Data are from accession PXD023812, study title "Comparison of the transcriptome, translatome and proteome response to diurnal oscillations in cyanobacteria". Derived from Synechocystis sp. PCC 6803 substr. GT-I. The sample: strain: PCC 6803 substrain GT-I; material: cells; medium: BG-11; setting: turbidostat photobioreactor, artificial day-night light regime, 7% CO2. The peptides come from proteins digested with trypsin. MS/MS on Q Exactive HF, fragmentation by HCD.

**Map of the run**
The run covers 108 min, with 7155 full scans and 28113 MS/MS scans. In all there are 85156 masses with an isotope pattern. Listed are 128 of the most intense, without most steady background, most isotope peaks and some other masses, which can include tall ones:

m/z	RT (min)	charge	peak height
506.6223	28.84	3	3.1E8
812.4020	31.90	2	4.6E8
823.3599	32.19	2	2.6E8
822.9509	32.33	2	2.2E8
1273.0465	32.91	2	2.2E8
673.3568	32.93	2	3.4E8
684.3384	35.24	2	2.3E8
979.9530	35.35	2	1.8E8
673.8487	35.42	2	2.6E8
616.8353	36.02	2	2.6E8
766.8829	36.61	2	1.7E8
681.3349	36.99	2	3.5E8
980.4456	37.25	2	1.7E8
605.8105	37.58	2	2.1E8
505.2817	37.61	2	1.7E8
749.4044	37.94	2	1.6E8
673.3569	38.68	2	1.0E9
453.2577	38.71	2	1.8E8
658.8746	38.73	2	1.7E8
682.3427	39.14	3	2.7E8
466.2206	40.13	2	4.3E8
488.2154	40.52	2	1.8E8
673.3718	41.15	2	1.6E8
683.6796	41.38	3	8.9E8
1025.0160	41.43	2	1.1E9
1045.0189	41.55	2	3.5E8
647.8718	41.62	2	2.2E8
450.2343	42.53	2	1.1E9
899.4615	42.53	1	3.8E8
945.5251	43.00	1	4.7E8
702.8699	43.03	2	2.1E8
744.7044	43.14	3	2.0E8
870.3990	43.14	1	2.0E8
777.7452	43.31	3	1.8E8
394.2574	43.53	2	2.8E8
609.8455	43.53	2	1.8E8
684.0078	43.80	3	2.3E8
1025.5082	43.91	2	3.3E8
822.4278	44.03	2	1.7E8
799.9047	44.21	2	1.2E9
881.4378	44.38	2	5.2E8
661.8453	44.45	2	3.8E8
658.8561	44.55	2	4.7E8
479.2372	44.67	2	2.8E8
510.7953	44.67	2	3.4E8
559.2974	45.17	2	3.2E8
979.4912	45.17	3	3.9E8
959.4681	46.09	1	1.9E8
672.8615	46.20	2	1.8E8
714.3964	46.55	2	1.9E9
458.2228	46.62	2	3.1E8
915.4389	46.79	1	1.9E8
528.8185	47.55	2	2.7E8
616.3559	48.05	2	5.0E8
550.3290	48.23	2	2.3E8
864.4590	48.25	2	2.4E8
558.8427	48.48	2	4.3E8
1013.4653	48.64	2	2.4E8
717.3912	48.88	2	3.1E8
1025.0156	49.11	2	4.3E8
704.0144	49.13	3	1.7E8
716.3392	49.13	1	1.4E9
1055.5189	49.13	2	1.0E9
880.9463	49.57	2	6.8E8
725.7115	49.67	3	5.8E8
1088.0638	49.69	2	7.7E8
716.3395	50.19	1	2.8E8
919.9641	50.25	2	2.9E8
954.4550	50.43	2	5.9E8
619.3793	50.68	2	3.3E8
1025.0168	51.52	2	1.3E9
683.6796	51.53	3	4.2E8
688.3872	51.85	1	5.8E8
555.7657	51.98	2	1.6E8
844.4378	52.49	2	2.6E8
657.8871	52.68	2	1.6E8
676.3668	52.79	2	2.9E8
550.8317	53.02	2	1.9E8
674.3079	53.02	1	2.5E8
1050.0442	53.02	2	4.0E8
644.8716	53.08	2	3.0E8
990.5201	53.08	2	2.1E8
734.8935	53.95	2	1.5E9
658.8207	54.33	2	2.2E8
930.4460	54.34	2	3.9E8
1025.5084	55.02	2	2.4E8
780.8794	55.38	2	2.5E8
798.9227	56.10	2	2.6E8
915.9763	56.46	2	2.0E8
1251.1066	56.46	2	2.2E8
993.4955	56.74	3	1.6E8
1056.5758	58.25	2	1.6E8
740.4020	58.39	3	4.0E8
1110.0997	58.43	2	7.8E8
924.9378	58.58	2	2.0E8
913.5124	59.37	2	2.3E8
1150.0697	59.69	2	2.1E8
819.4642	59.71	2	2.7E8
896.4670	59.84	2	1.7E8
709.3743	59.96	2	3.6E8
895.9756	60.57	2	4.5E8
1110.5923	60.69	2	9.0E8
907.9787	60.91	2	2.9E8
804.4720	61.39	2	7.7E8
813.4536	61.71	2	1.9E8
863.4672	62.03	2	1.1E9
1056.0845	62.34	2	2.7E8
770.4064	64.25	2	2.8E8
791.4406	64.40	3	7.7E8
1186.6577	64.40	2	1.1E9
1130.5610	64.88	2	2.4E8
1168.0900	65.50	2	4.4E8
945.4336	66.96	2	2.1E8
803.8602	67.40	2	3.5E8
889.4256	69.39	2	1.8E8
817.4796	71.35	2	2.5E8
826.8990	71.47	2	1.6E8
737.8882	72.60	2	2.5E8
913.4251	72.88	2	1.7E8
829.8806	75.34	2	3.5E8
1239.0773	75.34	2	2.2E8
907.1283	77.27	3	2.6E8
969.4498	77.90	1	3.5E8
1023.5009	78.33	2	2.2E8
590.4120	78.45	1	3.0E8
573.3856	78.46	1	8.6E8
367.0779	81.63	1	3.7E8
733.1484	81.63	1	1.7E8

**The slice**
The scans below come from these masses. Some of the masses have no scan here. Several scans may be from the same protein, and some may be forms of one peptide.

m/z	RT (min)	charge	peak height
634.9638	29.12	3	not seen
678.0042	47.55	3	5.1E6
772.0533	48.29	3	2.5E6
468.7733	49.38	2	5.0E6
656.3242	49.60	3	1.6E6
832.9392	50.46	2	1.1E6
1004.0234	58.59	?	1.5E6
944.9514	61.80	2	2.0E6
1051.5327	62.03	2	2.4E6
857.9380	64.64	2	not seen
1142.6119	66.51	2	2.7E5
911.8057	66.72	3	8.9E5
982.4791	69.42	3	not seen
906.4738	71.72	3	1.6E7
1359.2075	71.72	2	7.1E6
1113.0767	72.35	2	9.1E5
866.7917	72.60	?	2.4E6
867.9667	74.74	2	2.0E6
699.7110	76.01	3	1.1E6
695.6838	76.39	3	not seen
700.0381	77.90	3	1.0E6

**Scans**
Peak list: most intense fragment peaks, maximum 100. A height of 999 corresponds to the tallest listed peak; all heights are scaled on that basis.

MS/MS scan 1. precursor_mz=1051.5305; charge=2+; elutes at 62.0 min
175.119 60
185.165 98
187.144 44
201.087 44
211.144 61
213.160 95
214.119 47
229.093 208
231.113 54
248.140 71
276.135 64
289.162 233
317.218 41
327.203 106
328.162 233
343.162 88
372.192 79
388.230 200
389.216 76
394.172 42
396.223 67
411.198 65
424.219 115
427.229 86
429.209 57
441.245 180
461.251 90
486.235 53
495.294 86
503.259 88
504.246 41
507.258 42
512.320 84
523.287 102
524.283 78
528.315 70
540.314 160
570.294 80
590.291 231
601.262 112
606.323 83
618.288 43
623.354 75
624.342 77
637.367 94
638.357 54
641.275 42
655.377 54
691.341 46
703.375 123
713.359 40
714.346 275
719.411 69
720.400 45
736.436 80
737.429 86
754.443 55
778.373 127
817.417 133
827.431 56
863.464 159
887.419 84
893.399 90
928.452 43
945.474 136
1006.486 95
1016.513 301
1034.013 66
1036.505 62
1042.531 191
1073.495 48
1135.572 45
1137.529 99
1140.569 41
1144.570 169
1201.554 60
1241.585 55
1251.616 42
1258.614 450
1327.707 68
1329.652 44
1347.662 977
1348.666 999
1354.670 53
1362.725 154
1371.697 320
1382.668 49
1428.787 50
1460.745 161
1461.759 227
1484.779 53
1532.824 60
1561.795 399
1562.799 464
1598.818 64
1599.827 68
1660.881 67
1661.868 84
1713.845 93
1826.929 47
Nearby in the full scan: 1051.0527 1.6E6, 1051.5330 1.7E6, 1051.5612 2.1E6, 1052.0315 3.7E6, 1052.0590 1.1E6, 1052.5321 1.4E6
Proposed peptide: QFLDNLLNQAQNLSDVGGR, probability 0.99
Ions assigned:
| m/z | ion |
|---|---|
| 1258.614 | y12 |
| 1371.697 | y13 |
| 1016.513 | y10 |
| 714.346 | b6-NH3 |
| 328.162 | internal QAQ |
| 289.162 | y3 |
| 590.291 | y6 |
| 388.230 | y4 |
| 1042.531 | precursor-H2O 2+ |
| 1144.570 | y11 |
| 945.474 | y9 |
| 817.417 | y8 |
| 703.375 | y7 |
| 601.262 | b5-NH3 |
| 1713.845 | y16 |
| 343.162 | internal LDN |
| 503.259 | y5 |
| 427.229 | internal LNQA |
| 372.192 | b3-NH3 |
| 389.216 | b3 |
| 248.140 | a2 |
| 1599.827 | b14 |
| 276.135 | b2 |
| 1598.818 | y15 |
| 175.119 | y1 |
| 827.431 | b7-NH3 |
| 1241.585 | y12-NH3 |
| 486.235 | b4-H2O |
| 1484.779 | y14 |
| 1354.670 | y13-NH3 |
| 1382.668 | b12-NH3 |
| 214.119 | internal VGG |
| 1826.929 | y17 |
| 928.452 | y9-NH3 |
| 618.288 | b5 |
| 1140.569 | b10-NH3 |
| 504.246 | b4 |
| 713.359 | b6-H2O |

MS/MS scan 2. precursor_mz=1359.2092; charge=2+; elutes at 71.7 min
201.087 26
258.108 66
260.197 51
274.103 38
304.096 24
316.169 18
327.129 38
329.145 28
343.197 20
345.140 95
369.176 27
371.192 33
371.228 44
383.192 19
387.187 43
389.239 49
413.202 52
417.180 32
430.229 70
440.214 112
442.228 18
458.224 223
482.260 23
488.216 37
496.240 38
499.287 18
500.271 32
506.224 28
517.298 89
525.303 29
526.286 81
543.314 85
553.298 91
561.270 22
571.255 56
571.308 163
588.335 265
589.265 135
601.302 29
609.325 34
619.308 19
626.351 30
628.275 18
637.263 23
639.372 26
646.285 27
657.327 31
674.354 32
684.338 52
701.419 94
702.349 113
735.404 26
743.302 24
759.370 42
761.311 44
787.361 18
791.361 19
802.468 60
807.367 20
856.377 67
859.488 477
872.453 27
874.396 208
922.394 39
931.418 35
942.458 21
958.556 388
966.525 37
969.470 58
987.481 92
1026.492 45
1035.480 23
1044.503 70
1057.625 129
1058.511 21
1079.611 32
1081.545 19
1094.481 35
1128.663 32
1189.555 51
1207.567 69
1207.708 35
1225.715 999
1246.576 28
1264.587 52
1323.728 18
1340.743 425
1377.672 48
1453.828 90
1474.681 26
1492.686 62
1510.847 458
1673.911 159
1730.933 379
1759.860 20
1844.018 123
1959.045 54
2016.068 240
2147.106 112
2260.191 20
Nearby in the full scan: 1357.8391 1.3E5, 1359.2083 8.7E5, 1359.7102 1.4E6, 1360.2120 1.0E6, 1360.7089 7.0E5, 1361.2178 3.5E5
Proposed peptide: LSGEALMGDLGYGIDPAVVGTIAQEIK, probability 0.99
Ions assigned:
| m/z | ion |
|---|---|
| 1225.715 | y12 |
| 859.488 | y8 |
| 1510.847 | y15 |
| 1340.743 | y13 |
| 958.556 | y9 |
| 1730.933 | y17 |
| 588.335 | y5 |
| 2016.068 | y20 |
| 458.224 | b5 |
| 874.396 | b9 |
| 571.308 | b6 |
| 1673.911 | y16 |
| 1057.625 | y10 |
| 1844.018 | y18 |
| 702.349 | b7 |
| 440.214 | b5-H2O |
| 2147.106 | y21 |
| 345.140 | internal SGEA |
| 701.419 | y6 |
| 987.481 | b10 |
| 553.298 | b6-H2O |
| 1453.828 | y14 |
| 517.298 | y4 |
| 543.314 | a6 |
| 1044.503 | b11 |
| 430.229 | a5 |
| 1207.567 | b12 |
| 258.108 | internal QE |
| 1492.686 | b15 |
| 802.468 | y7 |
| 969.470 | b10-H2O |
| 1959.045 | y19 |
| 1264.587 | b13 |
| 684.338 | b7-H2O |
| 1189.555 | b12-H2O |
| 260.197 | y2 |
| 389.239 | y3 |
| 1377.672 | b14 |
| 1026.492 | b11-H2O |
| 371.228 | y3-H2O |
| 387.187 | b4 |
| 759.370 | b8 |
| 274.103 | internal SGE |
| 1207.708 | y12-H2O |
| 371.192 | internal QEI |
| 417.180 | internal LMGD |
| 674.354 | a7 |
| 1128.663 | y11 |
| 500.271 | y4-NH3 |
| 525.303 | internal PAVVGT |
| 329.145 | internal AQE |
| 1246.576 | b13-H2O |
| 369.176 | b4-H2O |
| 201.087 | internal EA |
| 1474.681 | b15-H2O |
| 304.096 | internal MGD |
| 2260.191 | y22 |
| 343.197 | internal GTIA |
| 1759.860 | b18 |
| 383.192 | internal GIDP |
| 316.169 | internal ALM |
| 499.287 | y4-H2O |
| 442.228 | internal IAQE |

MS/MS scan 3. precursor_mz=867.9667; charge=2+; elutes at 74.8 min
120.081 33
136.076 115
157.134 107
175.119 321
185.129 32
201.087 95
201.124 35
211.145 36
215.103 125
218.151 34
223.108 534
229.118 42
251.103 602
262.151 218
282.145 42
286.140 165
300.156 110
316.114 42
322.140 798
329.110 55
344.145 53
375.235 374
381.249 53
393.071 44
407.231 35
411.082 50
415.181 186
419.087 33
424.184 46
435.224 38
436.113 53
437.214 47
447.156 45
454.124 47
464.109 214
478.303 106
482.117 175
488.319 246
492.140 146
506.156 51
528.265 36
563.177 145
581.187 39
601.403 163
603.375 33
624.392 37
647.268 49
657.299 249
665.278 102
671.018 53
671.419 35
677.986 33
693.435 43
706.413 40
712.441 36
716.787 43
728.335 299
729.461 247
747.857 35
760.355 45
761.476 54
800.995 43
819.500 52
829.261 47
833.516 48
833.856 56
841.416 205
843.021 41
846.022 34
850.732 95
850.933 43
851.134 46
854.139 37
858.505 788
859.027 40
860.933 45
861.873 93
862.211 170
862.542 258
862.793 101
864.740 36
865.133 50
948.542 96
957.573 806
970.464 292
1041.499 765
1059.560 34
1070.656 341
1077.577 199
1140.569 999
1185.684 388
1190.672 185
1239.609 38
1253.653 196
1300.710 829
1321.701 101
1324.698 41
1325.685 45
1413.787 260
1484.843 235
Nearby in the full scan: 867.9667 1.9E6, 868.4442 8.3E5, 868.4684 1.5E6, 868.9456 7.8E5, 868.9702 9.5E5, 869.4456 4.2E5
Proposed peptide: SYALDDLVEQLILSR, probability 0.99
Ions assigned:
| m/z | ion |
|---|---|
| 1300.710 | y11 |
| 957.573 | y8 |
| 322.140 | b3 |
| 858.505 | y7 |
| 251.103 | b2 |
| 223.108 | a2 |
| 1185.684 | y10 |
| 375.235 | y3 |
| 1070.656 | y9 |
| 175.119 | y1 |
| 1413.787 | y12 |
| 729.461 | y6 |
| 488.319 | y4 |
| 1484.843 | y13 |
| 262.151 | y2 |
| 601.403 | y5 |
| 136.076 | Imm-Y |
| 300.156 | internal ALD |
| 157.134 | internal AL-CO |
| 665.278 | b6 |
| 344.145 | internal LDD |
| 647.268 | b6-H2O |
| 760.355 | b7-H2O |
| 229.118 | internal LD |
| 435.224 | b4 |
| 712.441 | y6-NH3 |
| 407.231 | a4 |
| 201.124 | internal LS |
| 185.129 | internal AL |
Probable co-eluting peptide: VDAEMLEELEVFLAK, charge 2, m/z 868.44; its peaks: b2 215.103, y2 218.151, b3 286.140, b4 415.181, y4 478.303, y6 706.413, y7 819.500, y8 948.542, y9 1077.577, y10 1190.672, y11 1321.701

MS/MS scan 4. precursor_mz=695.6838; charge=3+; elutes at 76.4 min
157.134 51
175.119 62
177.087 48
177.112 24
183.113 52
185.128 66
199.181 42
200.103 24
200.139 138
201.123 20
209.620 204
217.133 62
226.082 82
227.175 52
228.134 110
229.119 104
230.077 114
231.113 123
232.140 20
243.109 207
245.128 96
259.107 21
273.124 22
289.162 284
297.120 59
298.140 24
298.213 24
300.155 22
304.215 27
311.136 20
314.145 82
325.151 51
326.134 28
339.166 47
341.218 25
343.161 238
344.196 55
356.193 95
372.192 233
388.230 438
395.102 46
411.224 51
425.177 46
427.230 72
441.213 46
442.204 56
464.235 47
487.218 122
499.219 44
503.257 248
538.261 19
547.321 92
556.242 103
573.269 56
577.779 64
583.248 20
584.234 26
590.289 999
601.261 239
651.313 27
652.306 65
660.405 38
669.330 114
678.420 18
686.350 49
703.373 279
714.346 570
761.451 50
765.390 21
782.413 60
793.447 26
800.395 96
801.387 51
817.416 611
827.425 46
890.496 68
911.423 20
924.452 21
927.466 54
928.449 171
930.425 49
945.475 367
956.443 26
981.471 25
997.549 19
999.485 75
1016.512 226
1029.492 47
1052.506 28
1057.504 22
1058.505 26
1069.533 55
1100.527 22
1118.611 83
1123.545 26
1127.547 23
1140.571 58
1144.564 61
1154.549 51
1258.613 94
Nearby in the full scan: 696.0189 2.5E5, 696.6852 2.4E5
Compared with scan 1, this peptide measures about 17.02 Da lighter. Shared peaks include scan 1's y5, y6, y7, y8, y9, y10, y11 and y12. Shifted by that mass: scan 1's b3 to 372.192, b4 to 487.218, b5 to 601.261.
Proposed peptide: [Gln->pyro-Glu]-QFLDNLLNQAQNLSDVGGR, probability 0.99
Ions assigned:
| m/z | ion |
|---|---|
| 590.289 | y6 |
| 817.416 | y8 |
| 714.346 | b6 |
| 388.230 | y4 |
| 945.475 | y9 |
| 289.162 | y3 |
| 703.373 | y7 |
| 503.257 | y5 |
| 601.261 | b5 |
| 343.161 | internal LDN |
| 372.192 | b3 |
| 1016.512 | y10 |
| 243.109 | internal NQ |
| 928.449 | y9-NH3 |
| 200.139 | internal NL-CO |
| 231.113 | a2 |
| 487.218 | b4 |
| 230.077 | internal DN |
| 228.134 | internal NL |
| 229.119 | internal LD |
| 800.395 | y8-NH3 |
| 356.193 | internal LNQ |
| 1258.613 | y12 |
| 314.145 | internal NQA |
| 999.485 | y10-NH3 |
| 427.230 | internal LNQA |
| 175.119 | y1 |
| 1144.564 | y11 |
| 1140.571 | b10 |
| 573.269 | a5 |
| 442.204 | internal NQAQ |
| 1069.533 | b9 |
| 344.196 | a3 |
| 927.466 | y9-H2O |
| 183.113 | internal LS-H2O |
| 227.175 | internal LL |
| 686.350 | y13 2+ |
| 464.235 | y9-H2O 2+ |
| 827.425 | b7 |
| 199.181 | internal LL-CO |
| 1052.506 | b9-NH3 |
| 584.234 | b5-NH3 |
| 1123.545 | b10-NH3 |
| 341.218 | internal NLL |
| 200.103 | internal QA |
| 1127.547 | y11-NH3 |
| 259.107 | b2 |
| 924.452 | b8-NH3 |
| 232.140 | y2 |
| 583.248 | b5-H2O |
| 201.123 | internal LS |

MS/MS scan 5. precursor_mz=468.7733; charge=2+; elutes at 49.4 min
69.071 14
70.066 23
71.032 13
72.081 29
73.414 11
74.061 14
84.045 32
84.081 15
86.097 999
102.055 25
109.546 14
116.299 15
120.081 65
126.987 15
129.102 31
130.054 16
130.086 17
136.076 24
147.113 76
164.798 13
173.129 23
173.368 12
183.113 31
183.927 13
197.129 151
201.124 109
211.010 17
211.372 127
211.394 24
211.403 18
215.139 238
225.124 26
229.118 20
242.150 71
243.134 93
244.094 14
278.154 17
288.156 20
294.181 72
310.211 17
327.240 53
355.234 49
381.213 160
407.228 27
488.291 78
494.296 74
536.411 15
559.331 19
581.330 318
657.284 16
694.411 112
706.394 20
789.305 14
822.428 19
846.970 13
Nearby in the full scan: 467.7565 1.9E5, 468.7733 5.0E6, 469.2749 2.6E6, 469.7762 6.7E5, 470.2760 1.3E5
Proposed peptide: ELLSLSFK, probability 0.99
Ions assigned:
| m/z | ion |
|---|---|
| 86.097 | Imm-L/I |
| 581.330 | y5 |
| 215.139 | a2 |
| 381.213 | y3 |
| 694.411 | y6 |
| 201.124 | internal LS |
| 243.134 | b2 |
| 147.113 | y1 |
| 494.296 | y4 |
| 294.181 | y2 |
| 120.081 | Imm-F |
| 84.045 | Imm-E-H2O |
| 183.113 | internal LS-H2O |
| 129.102 | y1-H2O |
| 225.124 | b2-H2O |
| 102.055 | a1 |
| 173.129 | internal LS-CO |
| 288.156 | internal SLS |
| 130.086 | y1-NH3 |
| 84.081 | Imm-K-NH3 |

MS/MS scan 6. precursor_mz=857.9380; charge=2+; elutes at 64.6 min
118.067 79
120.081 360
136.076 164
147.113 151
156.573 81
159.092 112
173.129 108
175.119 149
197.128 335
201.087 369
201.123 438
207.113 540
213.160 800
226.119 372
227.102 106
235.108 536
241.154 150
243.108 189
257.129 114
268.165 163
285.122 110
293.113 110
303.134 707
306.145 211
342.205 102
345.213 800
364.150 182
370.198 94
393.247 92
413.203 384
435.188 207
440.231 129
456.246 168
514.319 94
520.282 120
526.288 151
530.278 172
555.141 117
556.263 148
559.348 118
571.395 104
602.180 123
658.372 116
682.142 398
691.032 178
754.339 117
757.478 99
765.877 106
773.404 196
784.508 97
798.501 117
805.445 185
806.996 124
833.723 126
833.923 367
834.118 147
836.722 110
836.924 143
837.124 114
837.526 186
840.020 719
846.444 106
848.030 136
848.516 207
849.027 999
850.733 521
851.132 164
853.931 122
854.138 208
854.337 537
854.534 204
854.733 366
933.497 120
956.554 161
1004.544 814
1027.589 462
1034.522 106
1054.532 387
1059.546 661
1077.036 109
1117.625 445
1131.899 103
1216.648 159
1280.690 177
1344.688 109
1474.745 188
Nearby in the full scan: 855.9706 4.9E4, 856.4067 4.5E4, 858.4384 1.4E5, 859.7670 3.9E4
Proposed peptide: SFAEYLAQFALEPTK, probability 0.99
Ions assigned:
| m/z | ion |
|---|---|
| 1004.544 | y9 |
| 345.213 | y3 |
| 207.113 | a2 |
| 235.108 | b2 |
| 1117.625 | y10 |
| 120.081 | Imm-F |
| 306.145 | b3 |
| 435.188 | b4 |
| 805.445 | y7 |
| 364.150 | internal AEY |
| 1280.690 | y11 |
| 456.246 | y4-H2O |
| 136.076 | Imm-Y |
| 147.113 | y1 |
| 933.497 | y8 |
| 658.372 | y6 |

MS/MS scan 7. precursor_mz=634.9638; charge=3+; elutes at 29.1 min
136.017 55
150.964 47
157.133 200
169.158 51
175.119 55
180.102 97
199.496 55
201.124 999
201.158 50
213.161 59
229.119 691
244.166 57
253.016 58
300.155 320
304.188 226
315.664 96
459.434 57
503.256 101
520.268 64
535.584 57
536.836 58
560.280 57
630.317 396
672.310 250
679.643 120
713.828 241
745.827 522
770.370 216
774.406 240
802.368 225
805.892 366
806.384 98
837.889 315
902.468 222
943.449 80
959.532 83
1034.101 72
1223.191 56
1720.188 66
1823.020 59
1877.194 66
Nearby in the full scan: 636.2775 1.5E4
Proposed peptide: DLAIM[Oxidation]C[Carbamidomethyl]GSHQGTIEQAR, probability 0.99
Ions assigned:
| m/z | ion |
|---|---|
| 201.124 | a2 |
| 229.119 | b2 |
| 745.827 | y13 2+ |
| 805.892 | y15-CH4SO 2+ |
| 300.155 | b3 |
| 837.889 | y15 2+ |
| 672.310 | y12 2+ |
| 713.828 | y13-CH4SO 2+ |
| 774.406 | y7 |
| 802.368 | y14 2+ |
| 902.468 | y8 |
| 770.370 | y14-CH4SO 2+ |
| 503.256 | y4 |
| 520.268 | y9 2+ |
| 560.280 | b5 |
| 175.119 | y1 |

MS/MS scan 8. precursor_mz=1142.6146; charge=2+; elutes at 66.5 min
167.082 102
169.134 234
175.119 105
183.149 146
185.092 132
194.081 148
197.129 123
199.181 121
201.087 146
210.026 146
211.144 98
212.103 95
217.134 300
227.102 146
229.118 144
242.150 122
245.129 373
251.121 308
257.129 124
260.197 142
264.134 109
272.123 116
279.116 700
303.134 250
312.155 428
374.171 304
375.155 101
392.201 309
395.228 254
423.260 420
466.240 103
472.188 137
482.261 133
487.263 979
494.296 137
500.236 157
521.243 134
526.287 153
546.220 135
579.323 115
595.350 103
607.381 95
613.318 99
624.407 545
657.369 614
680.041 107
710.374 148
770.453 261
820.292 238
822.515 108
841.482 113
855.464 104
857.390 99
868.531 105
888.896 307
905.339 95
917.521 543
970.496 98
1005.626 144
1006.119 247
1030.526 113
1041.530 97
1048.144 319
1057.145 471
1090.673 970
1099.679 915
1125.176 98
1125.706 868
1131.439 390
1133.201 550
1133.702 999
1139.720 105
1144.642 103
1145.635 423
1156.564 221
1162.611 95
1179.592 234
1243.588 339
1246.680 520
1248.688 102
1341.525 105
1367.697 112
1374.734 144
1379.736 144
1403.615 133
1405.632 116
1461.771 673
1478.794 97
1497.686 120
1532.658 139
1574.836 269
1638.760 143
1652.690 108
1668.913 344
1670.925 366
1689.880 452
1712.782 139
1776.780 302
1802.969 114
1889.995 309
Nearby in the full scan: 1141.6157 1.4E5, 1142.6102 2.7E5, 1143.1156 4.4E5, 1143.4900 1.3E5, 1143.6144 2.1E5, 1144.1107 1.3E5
Proposed peptide: PSPISLDLSQTEVFLGLPSQR, probability 0.99
Ions assigned:
| m/z | ion |
|---|---|
| 487.263 | y4 |
| 1461.771 | y13 |
| 657.369 | y6 |
| 917.521 | y8 |
| 1246.680 | y11 |
| 1689.880 | y15 |
| 1145.635 | y10 |
| 1889.995 | y17 |
| 770.453 | y7 |
| 395.228 | b4 |
| 526.287 | internal PISLD |
| 710.374 | b7 |
| 1374.734 | y12 |
| 482.261 | b5 |
| 185.092 | b2 |
| 1802.969 | y16 |
| 1367.697 | b13 |
| 264.134 | b3-H2O |
| 175.119 | y1 |
| 595.350 | b6 |
| 167.082 | b2-H2O |

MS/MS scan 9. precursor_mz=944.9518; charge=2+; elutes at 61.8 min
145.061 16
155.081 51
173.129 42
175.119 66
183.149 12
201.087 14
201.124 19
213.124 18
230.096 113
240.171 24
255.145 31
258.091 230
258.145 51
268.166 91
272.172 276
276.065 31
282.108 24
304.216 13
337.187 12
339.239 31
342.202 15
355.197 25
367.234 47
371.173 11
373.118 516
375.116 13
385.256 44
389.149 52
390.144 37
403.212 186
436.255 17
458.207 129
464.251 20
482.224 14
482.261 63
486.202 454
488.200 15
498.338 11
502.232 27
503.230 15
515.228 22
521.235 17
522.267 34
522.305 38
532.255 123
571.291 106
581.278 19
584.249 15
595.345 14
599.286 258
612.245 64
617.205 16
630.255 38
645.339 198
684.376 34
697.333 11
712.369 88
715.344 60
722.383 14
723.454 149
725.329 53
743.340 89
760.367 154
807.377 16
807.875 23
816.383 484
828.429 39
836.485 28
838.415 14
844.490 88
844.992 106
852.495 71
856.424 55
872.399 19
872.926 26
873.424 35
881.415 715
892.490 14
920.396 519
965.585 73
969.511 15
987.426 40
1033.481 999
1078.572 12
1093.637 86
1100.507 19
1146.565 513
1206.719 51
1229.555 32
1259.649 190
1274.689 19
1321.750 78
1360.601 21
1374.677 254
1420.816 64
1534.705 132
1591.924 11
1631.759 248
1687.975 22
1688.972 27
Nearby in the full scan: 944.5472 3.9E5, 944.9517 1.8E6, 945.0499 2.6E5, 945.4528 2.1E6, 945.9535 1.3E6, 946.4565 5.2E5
Proposed peptide: SGLPC[Carbamidomethyl]DLILC[Carbamidomethyl]DIEMPR, probability 0.99
Ions assigned:
| m/z | ion |
|---|---|
| 1033.481 | y8 |
| 920.396 | y7 |
| 373.118 | internal PC[Carbamidomethyl]D |
| 1146.565 | y9 |
| 816.383 | y13 2+ |
| 486.202 | internal LPC[Carbamidomethyl]D |
| 272.172 | y2 |
| 599.286 | internal PC[Carbamidomethyl]DLI |
| 1374.677 | y11 |
| 1631.759 | y13 |
| 258.091 | internal PC[Carbamidomethyl] |
| 645.339 | y5 |
| 1259.649 | y10 |
| 403.212 | y3 |
| 760.367 | y6 |
| 1534.705 | y12 |
| 532.255 | y4 |
| 230.096 | internal PC[Carbamidomethyl]-CO |
| 268.166 | internal GLP |
| 743.340 | b7 |
| 712.369 | internal PC[Carbamidomethyl]DLIL |
| 175.119 | y1 |
| 612.245 | b6-H2O |
| 715.344 | a7 |
| 856.424 | b8 |
| 725.329 | b7-H2O |
| 389.149 | internal C[Carbamidomethyl]DL |
| 258.145 | b3 |
| 828.429 | a8 |
| 630.255 | b6 |
| 873.424 | y14 2+ iso1 |
| 276.065 | internal C[Carbamidomethyl]D |
| 255.145 | y2-NH3 |
| 502.232 | internal C[Carbamidomethyl]DLI |
| 872.926 | y14 2+ |
| 355.197 | b4 |
| 807.875 | y13-NH3 2+ |
| 515.228 | b5 |
| 807.377 | y13-H2O 2+ |
| 145.061 | b2 |
| 969.511 | b9 |
| 342.202 | internal DLI |
| 838.415 | b8-H2O |
| 337.187 | b4-H2O |
| 371.173 | internal LPC[Carbamidomethyl] |
Probable co-eluting peptide: TVPGIVDLQLEPQLPIR, charge 2, m/z 944.55; its peaks: b2 201.124, y3 385.256, y4 498.338, y6 723.454, y7 852.495, y8 965.585, y9 1093.637, y10 1206.719, y11 1321.750, y12 1420.816, y15 1687.975

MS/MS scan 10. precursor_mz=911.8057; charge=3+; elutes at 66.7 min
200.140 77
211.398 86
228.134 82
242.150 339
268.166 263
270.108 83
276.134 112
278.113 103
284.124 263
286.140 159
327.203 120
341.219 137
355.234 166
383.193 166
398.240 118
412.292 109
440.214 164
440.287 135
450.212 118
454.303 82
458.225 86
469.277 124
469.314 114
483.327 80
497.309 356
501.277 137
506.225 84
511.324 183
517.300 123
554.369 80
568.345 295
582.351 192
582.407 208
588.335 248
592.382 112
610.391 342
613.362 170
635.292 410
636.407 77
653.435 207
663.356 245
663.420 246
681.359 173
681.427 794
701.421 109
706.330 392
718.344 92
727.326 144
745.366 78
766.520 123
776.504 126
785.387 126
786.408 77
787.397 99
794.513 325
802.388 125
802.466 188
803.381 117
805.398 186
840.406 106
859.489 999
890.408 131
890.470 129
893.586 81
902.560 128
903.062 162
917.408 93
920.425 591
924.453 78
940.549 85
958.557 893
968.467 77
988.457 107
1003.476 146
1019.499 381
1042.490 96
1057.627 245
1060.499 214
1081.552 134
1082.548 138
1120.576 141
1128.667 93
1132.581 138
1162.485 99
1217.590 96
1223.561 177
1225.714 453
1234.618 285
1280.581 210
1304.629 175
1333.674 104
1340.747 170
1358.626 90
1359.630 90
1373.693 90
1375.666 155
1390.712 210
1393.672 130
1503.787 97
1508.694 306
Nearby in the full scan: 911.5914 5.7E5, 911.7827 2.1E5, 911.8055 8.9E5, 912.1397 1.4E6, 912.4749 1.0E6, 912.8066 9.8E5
Relative to scan 2, the neutral mass is about 15.99 Da heavier. The peaks in common include that scan's y6, y7, y8, y9, y10, y11, y12 and y13. Moved by the same mass: that scan's b7 to 718.344, b10 to 1003.476, b11 to 1060.499, b12 to 1223.561, b13 to 1280.581.
Proposed peptide: LSGEALM[Oxidation]GDLGYGIDPAVVGTIAQEIK, probability 0.99
Ions assigned:
| m/z | ion |
|---|---|
| 859.489 | y8 |
| 958.557 | y9 |
| 1225.714 | y12 |
| 1508.694 | b15 |
| 268.166 | internal PAV |
| 284.124 | internal DPA |
| 588.335 | y5 |
| 1057.627 | y10 |
| 1060.499 | b11 |
| 1280.581 | b13 |
| 802.466 | y7 |
| 1223.561 | b12 |
| 1340.747 | y13 |
| 613.362 | y12 2+ |
| 383.193 | internal GIDP |
| 440.214 | b5-H2O |
| 286.140 | internal GDL |
| 1375.666 | b14-H2O |
| 1003.476 | b10 |
| 1393.672 | b14 |
| 890.470 | precursor-CH4SO 3+ |
| 517.300 | y4 |
| 327.203 | internal AVVG |
| 701.421 | y6 |
| 278.113 | internal GYG |
| 1042.490 | b11-H2O |
| 1128.667 | y11 |
| 718.344 | b7 |
| 458.225 | b5 |
| 940.549 | y9-H2O |

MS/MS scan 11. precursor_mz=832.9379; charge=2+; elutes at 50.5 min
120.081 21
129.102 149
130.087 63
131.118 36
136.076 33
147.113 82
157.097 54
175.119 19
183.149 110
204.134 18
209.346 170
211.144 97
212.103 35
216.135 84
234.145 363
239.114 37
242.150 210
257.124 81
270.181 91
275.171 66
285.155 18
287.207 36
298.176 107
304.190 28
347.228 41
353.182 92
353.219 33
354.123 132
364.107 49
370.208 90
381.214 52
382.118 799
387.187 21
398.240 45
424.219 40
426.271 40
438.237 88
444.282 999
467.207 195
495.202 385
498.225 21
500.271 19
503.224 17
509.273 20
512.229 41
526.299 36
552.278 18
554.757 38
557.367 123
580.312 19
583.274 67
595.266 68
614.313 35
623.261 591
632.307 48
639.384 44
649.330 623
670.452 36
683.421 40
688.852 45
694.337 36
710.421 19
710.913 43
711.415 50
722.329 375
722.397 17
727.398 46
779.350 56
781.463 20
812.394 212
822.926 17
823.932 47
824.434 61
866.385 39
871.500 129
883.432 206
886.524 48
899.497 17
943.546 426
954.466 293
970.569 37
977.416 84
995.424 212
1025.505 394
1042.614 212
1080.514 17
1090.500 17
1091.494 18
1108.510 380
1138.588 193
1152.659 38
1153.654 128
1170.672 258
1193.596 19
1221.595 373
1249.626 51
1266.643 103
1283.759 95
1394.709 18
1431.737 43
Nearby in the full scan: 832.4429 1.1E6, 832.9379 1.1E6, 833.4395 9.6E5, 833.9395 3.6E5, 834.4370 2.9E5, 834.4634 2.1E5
Proposed peptide: C[Pyro-carbamidomethyl]THIQVGSEILPISK, probability 0.75
Ions assigned:
| m/z | ion |
|---|---|
| 444.282 | y4 |
| 382.118 | b3 |
| 623.261 | b5 |
| 943.546 | y9 |
| 495.202 | b4 |
| 1108.510 | b10 |
| 722.329 | b6 |
| 1221.595 | b11 |
| 234.145 | y2 |
| 1170.672 | y11 |
| 995.424 | b9 |
| 1042.614 | y10 |
| 242.150 | internal IQ |
| 467.207 | a4 |
| 129.102 | y1-H2O |
| 354.123 | a3 |
| 1153.654 | y11-NH3 |
| 557.367 | y5 |
| 183.149 | internal LP-CO |
| 298.176 | internal PIS |
| 211.144 | internal LP |
| 1283.759 | y12 |
| 216.135 | y2-H2O |
| 977.416 | b9-H2O |
| 147.113 | y1 |
| 595.266 | a5 |
| 130.087 | y1-NH3 |
| 824.434 | precursor-H2O 2+ iso1 |
| 779.350 | b7 |
| 157.097 | internal VG |
| 711.415 | y13 2+ iso1 |
| 364.107 | b3-H2O |
| 886.524 | y8 |
| 823.932 | precursor-H2O 2+ |
| 398.240 | internal IQVG |
| 710.913 | y13 2+ |
| 1431.737 | b13 |
| 347.228 | y3 |
| 426.271 | y4-H2O |
| 866.385 | b8 |
| 554.757 | b10 2+ |
| 1152.659 | y11-H2O |
| 239.114 | internal TH |
| 670.452 | y6 |
| 694.337 | a6 |
| 387.187 | internal GSEI |
| 1193.596 | a11 |
| 285.155 | internal QVG |
| 1091.494 | b10-H2O iso1 |
| 1090.500 | b10-H2O |
| 1080.514 | a10 |

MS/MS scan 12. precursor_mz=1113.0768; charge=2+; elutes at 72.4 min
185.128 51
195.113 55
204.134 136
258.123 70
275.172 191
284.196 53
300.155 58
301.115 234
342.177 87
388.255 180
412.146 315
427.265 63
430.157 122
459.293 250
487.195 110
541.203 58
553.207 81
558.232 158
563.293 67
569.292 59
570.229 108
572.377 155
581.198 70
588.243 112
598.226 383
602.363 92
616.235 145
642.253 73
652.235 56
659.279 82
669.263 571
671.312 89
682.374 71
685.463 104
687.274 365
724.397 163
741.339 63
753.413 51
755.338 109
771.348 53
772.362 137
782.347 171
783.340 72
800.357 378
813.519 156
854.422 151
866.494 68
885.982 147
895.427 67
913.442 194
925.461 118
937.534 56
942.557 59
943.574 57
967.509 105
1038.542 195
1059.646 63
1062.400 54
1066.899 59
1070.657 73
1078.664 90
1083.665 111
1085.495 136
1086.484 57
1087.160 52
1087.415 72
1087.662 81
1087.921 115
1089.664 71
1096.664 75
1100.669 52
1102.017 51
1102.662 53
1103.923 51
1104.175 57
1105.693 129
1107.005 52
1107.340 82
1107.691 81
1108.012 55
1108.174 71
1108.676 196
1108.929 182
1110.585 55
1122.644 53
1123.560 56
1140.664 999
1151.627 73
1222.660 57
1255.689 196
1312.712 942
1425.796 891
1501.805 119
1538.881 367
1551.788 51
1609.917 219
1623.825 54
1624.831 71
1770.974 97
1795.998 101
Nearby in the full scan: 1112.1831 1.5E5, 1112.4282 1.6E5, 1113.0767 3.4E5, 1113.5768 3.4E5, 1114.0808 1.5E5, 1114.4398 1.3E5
Proposed peptide: EN[Deamidated]GQWAILGDPTEGALLALAGK, probability 0.70; ENGQ[Deamidated]WAILGDPTEGALLALAGK, probability 0.25
Same sequence; the site is what is uncertain.
Ions assigned under the best match:
| m/z | ion |
|---|---|
| 1140.664 | y12 |
| 1312.712 | y14 |
| 1425.796 | y15 |
| 669.263 | b6-H2O |
| 598.226 | b5-H2O |
| 800.357 | b7 |
| 1538.881 | y16 |
| 687.274 | b6 |
| 412.146 | b4-H2O |
| 459.293 | y5 |
| 301.115 | internal N[Deamidated]GQ |
| 1609.917 | y17 |
| 1255.689 | y13 |
| 913.442 | b8 |
| 275.172 | y3 |
| 388.255 | y4 |
| 782.347 | b7-H2O |
| 813.519 | y9 |
| 572.377 | y6 |
| 616.235 | b5 |
| 772.362 | a7 |
| 204.134 | y2 |
| 1085.495 | b10 |
| 430.157 | b4 |
| 588.243 | a5 |
| 487.195 | internal N[Deamidated]GQW |
| 685.463 | y7 |
| 1795.998 | y18 |
| 659.279 | a6 |
| 258.123 | internal WA |
| 895.427 | b8-H2O |
| 569.292 | internal PTEGAL |
| 942.557 | y10 |
| 284.196 | internal ILG |
| 1122.644 | y12-H2O |
| 185.128 | internal AI |

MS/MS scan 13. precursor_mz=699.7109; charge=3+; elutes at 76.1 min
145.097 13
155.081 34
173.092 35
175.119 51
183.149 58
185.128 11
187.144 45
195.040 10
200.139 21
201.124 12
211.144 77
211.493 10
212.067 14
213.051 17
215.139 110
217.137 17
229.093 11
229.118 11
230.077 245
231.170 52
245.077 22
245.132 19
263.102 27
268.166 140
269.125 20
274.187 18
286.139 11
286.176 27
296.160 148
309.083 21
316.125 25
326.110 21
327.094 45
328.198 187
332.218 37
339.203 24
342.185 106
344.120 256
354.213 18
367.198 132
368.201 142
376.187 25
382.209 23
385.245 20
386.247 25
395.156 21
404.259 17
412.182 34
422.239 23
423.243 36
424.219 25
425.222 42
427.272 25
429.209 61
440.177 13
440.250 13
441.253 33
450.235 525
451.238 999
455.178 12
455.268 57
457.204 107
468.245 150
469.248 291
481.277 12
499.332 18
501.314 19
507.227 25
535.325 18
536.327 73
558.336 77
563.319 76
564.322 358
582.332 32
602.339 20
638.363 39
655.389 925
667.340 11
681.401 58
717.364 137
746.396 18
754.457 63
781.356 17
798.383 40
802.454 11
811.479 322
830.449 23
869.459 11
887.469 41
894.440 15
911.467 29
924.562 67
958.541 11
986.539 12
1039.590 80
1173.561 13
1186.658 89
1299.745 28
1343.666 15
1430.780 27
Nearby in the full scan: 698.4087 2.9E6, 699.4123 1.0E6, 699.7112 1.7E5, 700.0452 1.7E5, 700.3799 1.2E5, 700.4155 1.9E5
Proposed peptide: DNNIPIMIFDLGVPGNIVR, probability 0.99
Ions assigned:
| m/z | ion |
|---|---|
| 655.389 | y6 |
| 811.479 | y8 |
| 344.120 | b3 |
| 230.077 | b2 |
| 328.198 | y6 2+ |
| 717.364 | internal PIMIFD |
| 457.204 | b4 |
| 342.185 | internal PIM |
| 1186.658 | y11 |
| 1039.590 | y10 |
| 558.336 | y5 |
| 924.562 | y9 |
| 754.457 | y7 |
| 429.209 | a4 |
| 455.268 | internal IPIM |
| 175.119 | y1 |
| 327.094 | b3-NH3 |
| 798.383 | b7 |
| 638.363 | y6-NH3 |
| 911.467 | b8 |
| 1299.745 | y12 |
| 1430.780 | y13 |
| 316.125 | a3 |
| 376.187 | internal IFD |
| 507.227 | internal MIFD |
| 382.209 | internal PGNI |
| 326.110 | b3-H2O |
| 269.125 | internal PGN |
| 602.339 | internal PIMIF |
| 501.314 | y4 |
| 274.187 | y2 |
| 781.356 | b7-NH3 |
| 213.051 | b2-NH3 |
| 894.440 | b8-NH3 |
| 1343.666 | b12 |
| 212.067 | b2-H2O |
| 1173.561 | b10 |
| 440.177 | b4-NH3 |
| 481.277 | internal PGNIV |
| 667.340 | b6 |
| 286.139 | internal DLG |

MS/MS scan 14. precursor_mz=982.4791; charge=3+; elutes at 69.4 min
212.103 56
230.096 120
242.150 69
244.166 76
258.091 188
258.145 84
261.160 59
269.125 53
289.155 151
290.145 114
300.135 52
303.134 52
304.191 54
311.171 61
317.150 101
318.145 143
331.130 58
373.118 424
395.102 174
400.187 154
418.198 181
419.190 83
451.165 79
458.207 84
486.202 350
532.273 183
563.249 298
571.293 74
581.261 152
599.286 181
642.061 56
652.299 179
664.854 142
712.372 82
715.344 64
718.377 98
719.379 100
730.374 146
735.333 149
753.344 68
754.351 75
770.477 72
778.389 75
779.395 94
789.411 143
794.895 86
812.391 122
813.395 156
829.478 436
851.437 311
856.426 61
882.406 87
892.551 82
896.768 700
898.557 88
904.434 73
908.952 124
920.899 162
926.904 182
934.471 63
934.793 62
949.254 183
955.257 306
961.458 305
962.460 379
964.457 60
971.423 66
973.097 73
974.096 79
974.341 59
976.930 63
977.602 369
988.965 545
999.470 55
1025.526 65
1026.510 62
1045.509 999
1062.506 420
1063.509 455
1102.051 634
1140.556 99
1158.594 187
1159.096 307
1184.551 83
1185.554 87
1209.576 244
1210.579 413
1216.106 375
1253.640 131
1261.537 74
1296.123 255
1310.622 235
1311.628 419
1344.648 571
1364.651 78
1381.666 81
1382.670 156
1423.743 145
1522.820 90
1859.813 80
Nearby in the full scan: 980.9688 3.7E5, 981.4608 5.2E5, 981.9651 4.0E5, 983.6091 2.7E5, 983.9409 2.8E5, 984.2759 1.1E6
Relative to scan 9, the neutral mass is about 1056.53 Da heavier. Shared peaks include that scan's b3 and b8. Shifted by that mass, divided by the ion's charge: that scan's y13 2+ to 1344.648 (y22 2+ here).
Proposed peptide: SGLPC[Carbamidomethyl]DLILC[Carbamidomethyl]DIEMPRMN[Deamidated]GLELLER, probability 0.95
Ions assigned:
| m/z | ion |
|---|---|
| 1045.509 | y17 2+ |
| 896.768 | y22 3+ |
| 1102.051 | y18 2+ |
| 1344.648 | y22 2+ |
| 988.965 | y16 2+ |
| 829.478 | y7 |
| 373.118 | internal PC[Carbamidomethyl]D |
| 1216.106 | y20 2+ |
| 486.202 | internal LPC[Carbamidomethyl]D |
| 851.437 | y14 2+ |
| 1159.096 | y19 2+ iso1 |
| 1296.123 | y21 2+ |
| 1158.594 | y19 2+ |
| 599.286 | internal PC[Carbamidomethyl]DLI |
| 730.374 | y12 2+ |
| 664.854 | y11 2+ |
| 908.952 | y15 2+ |
| 794.895 | y13 2+ |
| 258.145 | b3 |
| 712.372 | internal PC[Carbamidomethyl]DLIL |
| 856.426 | b8 |

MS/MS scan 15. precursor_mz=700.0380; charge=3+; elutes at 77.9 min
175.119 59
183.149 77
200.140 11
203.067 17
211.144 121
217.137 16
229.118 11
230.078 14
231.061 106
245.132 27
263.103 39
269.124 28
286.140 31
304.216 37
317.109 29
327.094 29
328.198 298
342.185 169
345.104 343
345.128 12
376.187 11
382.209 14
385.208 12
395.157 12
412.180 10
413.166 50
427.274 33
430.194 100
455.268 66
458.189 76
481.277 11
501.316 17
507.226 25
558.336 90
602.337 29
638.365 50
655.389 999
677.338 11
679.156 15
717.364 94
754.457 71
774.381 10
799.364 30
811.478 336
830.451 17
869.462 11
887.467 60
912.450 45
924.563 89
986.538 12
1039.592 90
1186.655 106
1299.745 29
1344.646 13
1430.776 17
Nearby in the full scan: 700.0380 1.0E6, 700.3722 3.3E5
Relative to scan 13, this peptide measures about 0.98 Da heavier. Shared peaks include scan 13's y6 2+, y7, y8, y9, y10, y11, y12 and y13. Moved by the same mass: scan 13's b2 to 231.061, b3 to 345.104, b4 to 458.189, b7 to 799.364, b8 to 912.450.
Proposed peptide: DN[Deamidated]NIPIMIFDLGVPGNIVR, probability 0.60; DNN[Deamidated]IPIMIFDLGVPGNIVR, probability 0.35
Same sequence; the site is what is uncertain.
Ions assigned under the best match:
| m/z | ion |
|---|---|
| 655.389 | y6 |
| 345.104 | b3 |
| 811.478 | y8 |
| 328.198 | y6 2+ |
| 342.185 | internal PIM |
| 211.144 | internal IP |
| 231.061 | b2 |
| 1186.655 | y11 |
| 430.194 | a4 |
| 717.364 | internal PIMIFD |
| 558.336 | y5 |
| 1039.592 | y10 |
| 924.563 | y9 |
| 183.149 | internal IP-CO |
| 458.189 | b4 |
| 754.457 | y7 |
| 455.268 | internal IPIM |
| 175.119 | y1 |
| 638.365 | y6-NH3 |
| 912.450 | b8 |
| 263.103 | internal FD |
| 286.140 | internal DLG |
| 799.364 | b7 |
| 327.094 | b3-H2O |
| 1299.745 | y12 |
| 602.337 | internal PIMIF |
| 317.109 | a3 |
| 269.124 | internal PGN |
| 245.132 | internal IM |
| 507.226 | internal MIFD |
| 203.067 | a2 |
| 501.316 | y4 |
| 1430.776 | y13 |
| 217.137 | internal IM-CO |
| 382.209 | internal PGNI |
| 230.078 | internal N[Deamidated]N |
| 1344.646 | b12 |
| 385.208 | internal DLGV |
| 481.277 | internal PGNIV |
| 376.187 | internal IFD |
| 229.118 | internal DL |

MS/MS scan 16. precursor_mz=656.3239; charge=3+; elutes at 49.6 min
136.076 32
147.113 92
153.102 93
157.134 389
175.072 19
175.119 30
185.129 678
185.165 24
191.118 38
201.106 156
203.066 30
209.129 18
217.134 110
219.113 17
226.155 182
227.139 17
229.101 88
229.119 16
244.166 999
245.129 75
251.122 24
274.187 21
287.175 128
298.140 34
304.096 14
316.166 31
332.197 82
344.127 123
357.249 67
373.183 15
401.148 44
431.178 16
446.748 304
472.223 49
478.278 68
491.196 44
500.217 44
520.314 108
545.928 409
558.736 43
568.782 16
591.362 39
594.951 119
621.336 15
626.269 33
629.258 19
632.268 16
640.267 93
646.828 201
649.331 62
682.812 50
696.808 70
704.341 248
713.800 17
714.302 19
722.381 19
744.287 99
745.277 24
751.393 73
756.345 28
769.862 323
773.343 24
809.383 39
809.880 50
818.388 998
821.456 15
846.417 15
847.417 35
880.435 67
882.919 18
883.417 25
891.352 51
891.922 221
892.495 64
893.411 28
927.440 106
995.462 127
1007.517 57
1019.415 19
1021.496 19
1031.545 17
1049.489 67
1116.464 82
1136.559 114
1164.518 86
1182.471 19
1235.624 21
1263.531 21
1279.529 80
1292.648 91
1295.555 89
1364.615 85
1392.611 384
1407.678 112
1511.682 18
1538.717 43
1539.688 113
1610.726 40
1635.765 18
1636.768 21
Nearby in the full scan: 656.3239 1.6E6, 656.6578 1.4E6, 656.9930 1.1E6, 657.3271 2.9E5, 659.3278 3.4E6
Proposed peptide: IAFPMDGVEDTRDYLPK, probability 0.99
Ions assigned:
| m/z | ion |
|---|---|
| 244.166 | y2 |
| 818.388 | y14 2+ |
| 185.129 | b2 |
| 545.928 | y14 3+ |
| 157.134 | a2 |
| 769.862 | y13 2+ |
| 446.748 | y7 2+ |
| 704.341 | y12 2+ |
| 891.922 | y15 2+ |
| 646.828 | y11 2+ |
| 226.155 | y2-H2O |
| 201.106 | internal PM-CO |
| 344.127 | internal PMD |
| 594.951 | y15 3+ |
| 1136.559 | y9 |
| 1407.678 | y12 |
| 217.134 | internal FP-CO |
| 520.314 | y4 |
| 927.440 | y16 2+ |
| 147.113 | y1 |
| 1292.648 | y11 |
| 229.101 | internal PM |
| 332.197 | b3 |
| 245.129 | internal FP |
| 357.249 | y3 |
| 892.495 | y7 |
| 1007.517 | y8 |
| 809.880 | y14-NH3 2+ |
| 401.148 | internal PMDG |
| 500.217 | internal PMDGV |
| 491.196 | internal FPMD |
| 1538.717 | y13 |
| 1610.726 | b14 |
| 809.383 | y14-H2O 2+ |
| 191.118 | internal AF-CO |
| 136.076 | Imm-Y |
| 316.166 | internal AFP |
| 883.417 | y15-NH3 2+ |
| 1235.624 | y10 |
| 1636.768 | y14 iso1 |
| 629.258 | internal PMDGVE |
| 882.919 | y15-H2O 2+ |
| 1635.765 | y14 |
| 227.139 | y2-NH3 |
| 219.113 | internal AF |
| 229.119 | internal VE |
| 568.782 | y9 2+ |
| 373.183 | internal DTR |
| 304.096 | internal MDG |

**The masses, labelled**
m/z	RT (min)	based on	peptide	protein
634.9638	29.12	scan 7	DLAIM[Oxidation]C[Carbamidomethyl]GSHQGTIEQAR	Sll0585 protein (Q55865)
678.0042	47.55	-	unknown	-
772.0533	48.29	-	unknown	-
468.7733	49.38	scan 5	ELLSLSFK	histidine kinase (Q55527)
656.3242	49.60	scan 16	IAFPMDGVEDTRDYLPK	histidine kinase (Q55527)
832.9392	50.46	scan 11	C[Pyro-carbamidomethyl]THIQVGSEILPISK (uncertain)	Cation-transporting ATPase E1-E2 ATPase (Q59999), if the peptide is right
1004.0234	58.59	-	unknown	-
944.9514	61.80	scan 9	SGLPC[Carbamidomethyl]DLILC[Carbamidomethyl]DIEMPR	histidine kinase (Q55527)
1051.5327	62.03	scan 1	QFLDNLLNQAQNLSDVGGR	histidine kinase (Q55527)
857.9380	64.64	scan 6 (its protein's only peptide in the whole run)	SFAEYLAQFALEPTK	ski2 (rests on one peptide)
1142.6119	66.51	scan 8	PSPISLDLSQTEVFLGLPSQR	Slr1266 protein (P74179)
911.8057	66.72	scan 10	LSGEALM[Oxidation]GDLGYGIDPAVVGTIAQEIK	pyrH
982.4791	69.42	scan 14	SGLPC[Carbamidomethyl]DLILC[Carbamidomethyl]DIEMPRMN[Deamidated]GLELLER	histidine kinase (Q55527)
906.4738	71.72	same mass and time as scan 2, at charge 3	LSGEALMGDLGYGIDPAVVGTIAQEIK	pyrH
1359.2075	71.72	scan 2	LSGEALMGDLGYGIDPAVVGTIAQEIK	pyrH
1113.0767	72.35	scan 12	EN[Deamidated]GQWAILGDPTEGALLALAGK (site uncertain)	Cation-transporting ATPase E1-E2 ATPase (Q59999)
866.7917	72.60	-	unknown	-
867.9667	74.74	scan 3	SYALDDLVEQLILSR	Slr0377 protein (Q55591)
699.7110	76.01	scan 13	DNNIPIMIFDLGVPGNIVR	pyrH
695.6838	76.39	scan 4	[Gln->pyro-Glu]-QFLDNLLNQAQNLSDVGGR	histidine kinase (Q55527)
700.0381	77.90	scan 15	DN[Deamidated]NIPIMIFDLGVPGNIVR (site uncertain)	pyrH

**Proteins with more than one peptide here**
- Scans 1, 4, 5, 9, 14 and 16: 5 peptides of histidine kinase (slr0322, Q55527). These scans cover residues 310-328, 640-656, 813-820 and 1003-1027 of its 1095 residues.
- Scans 2, 10, 13 and 15: 2 peptides of Uridylate kinase (pyrH, P74457). These scans cover residues 30-56 and 224-242 of its 260 residues.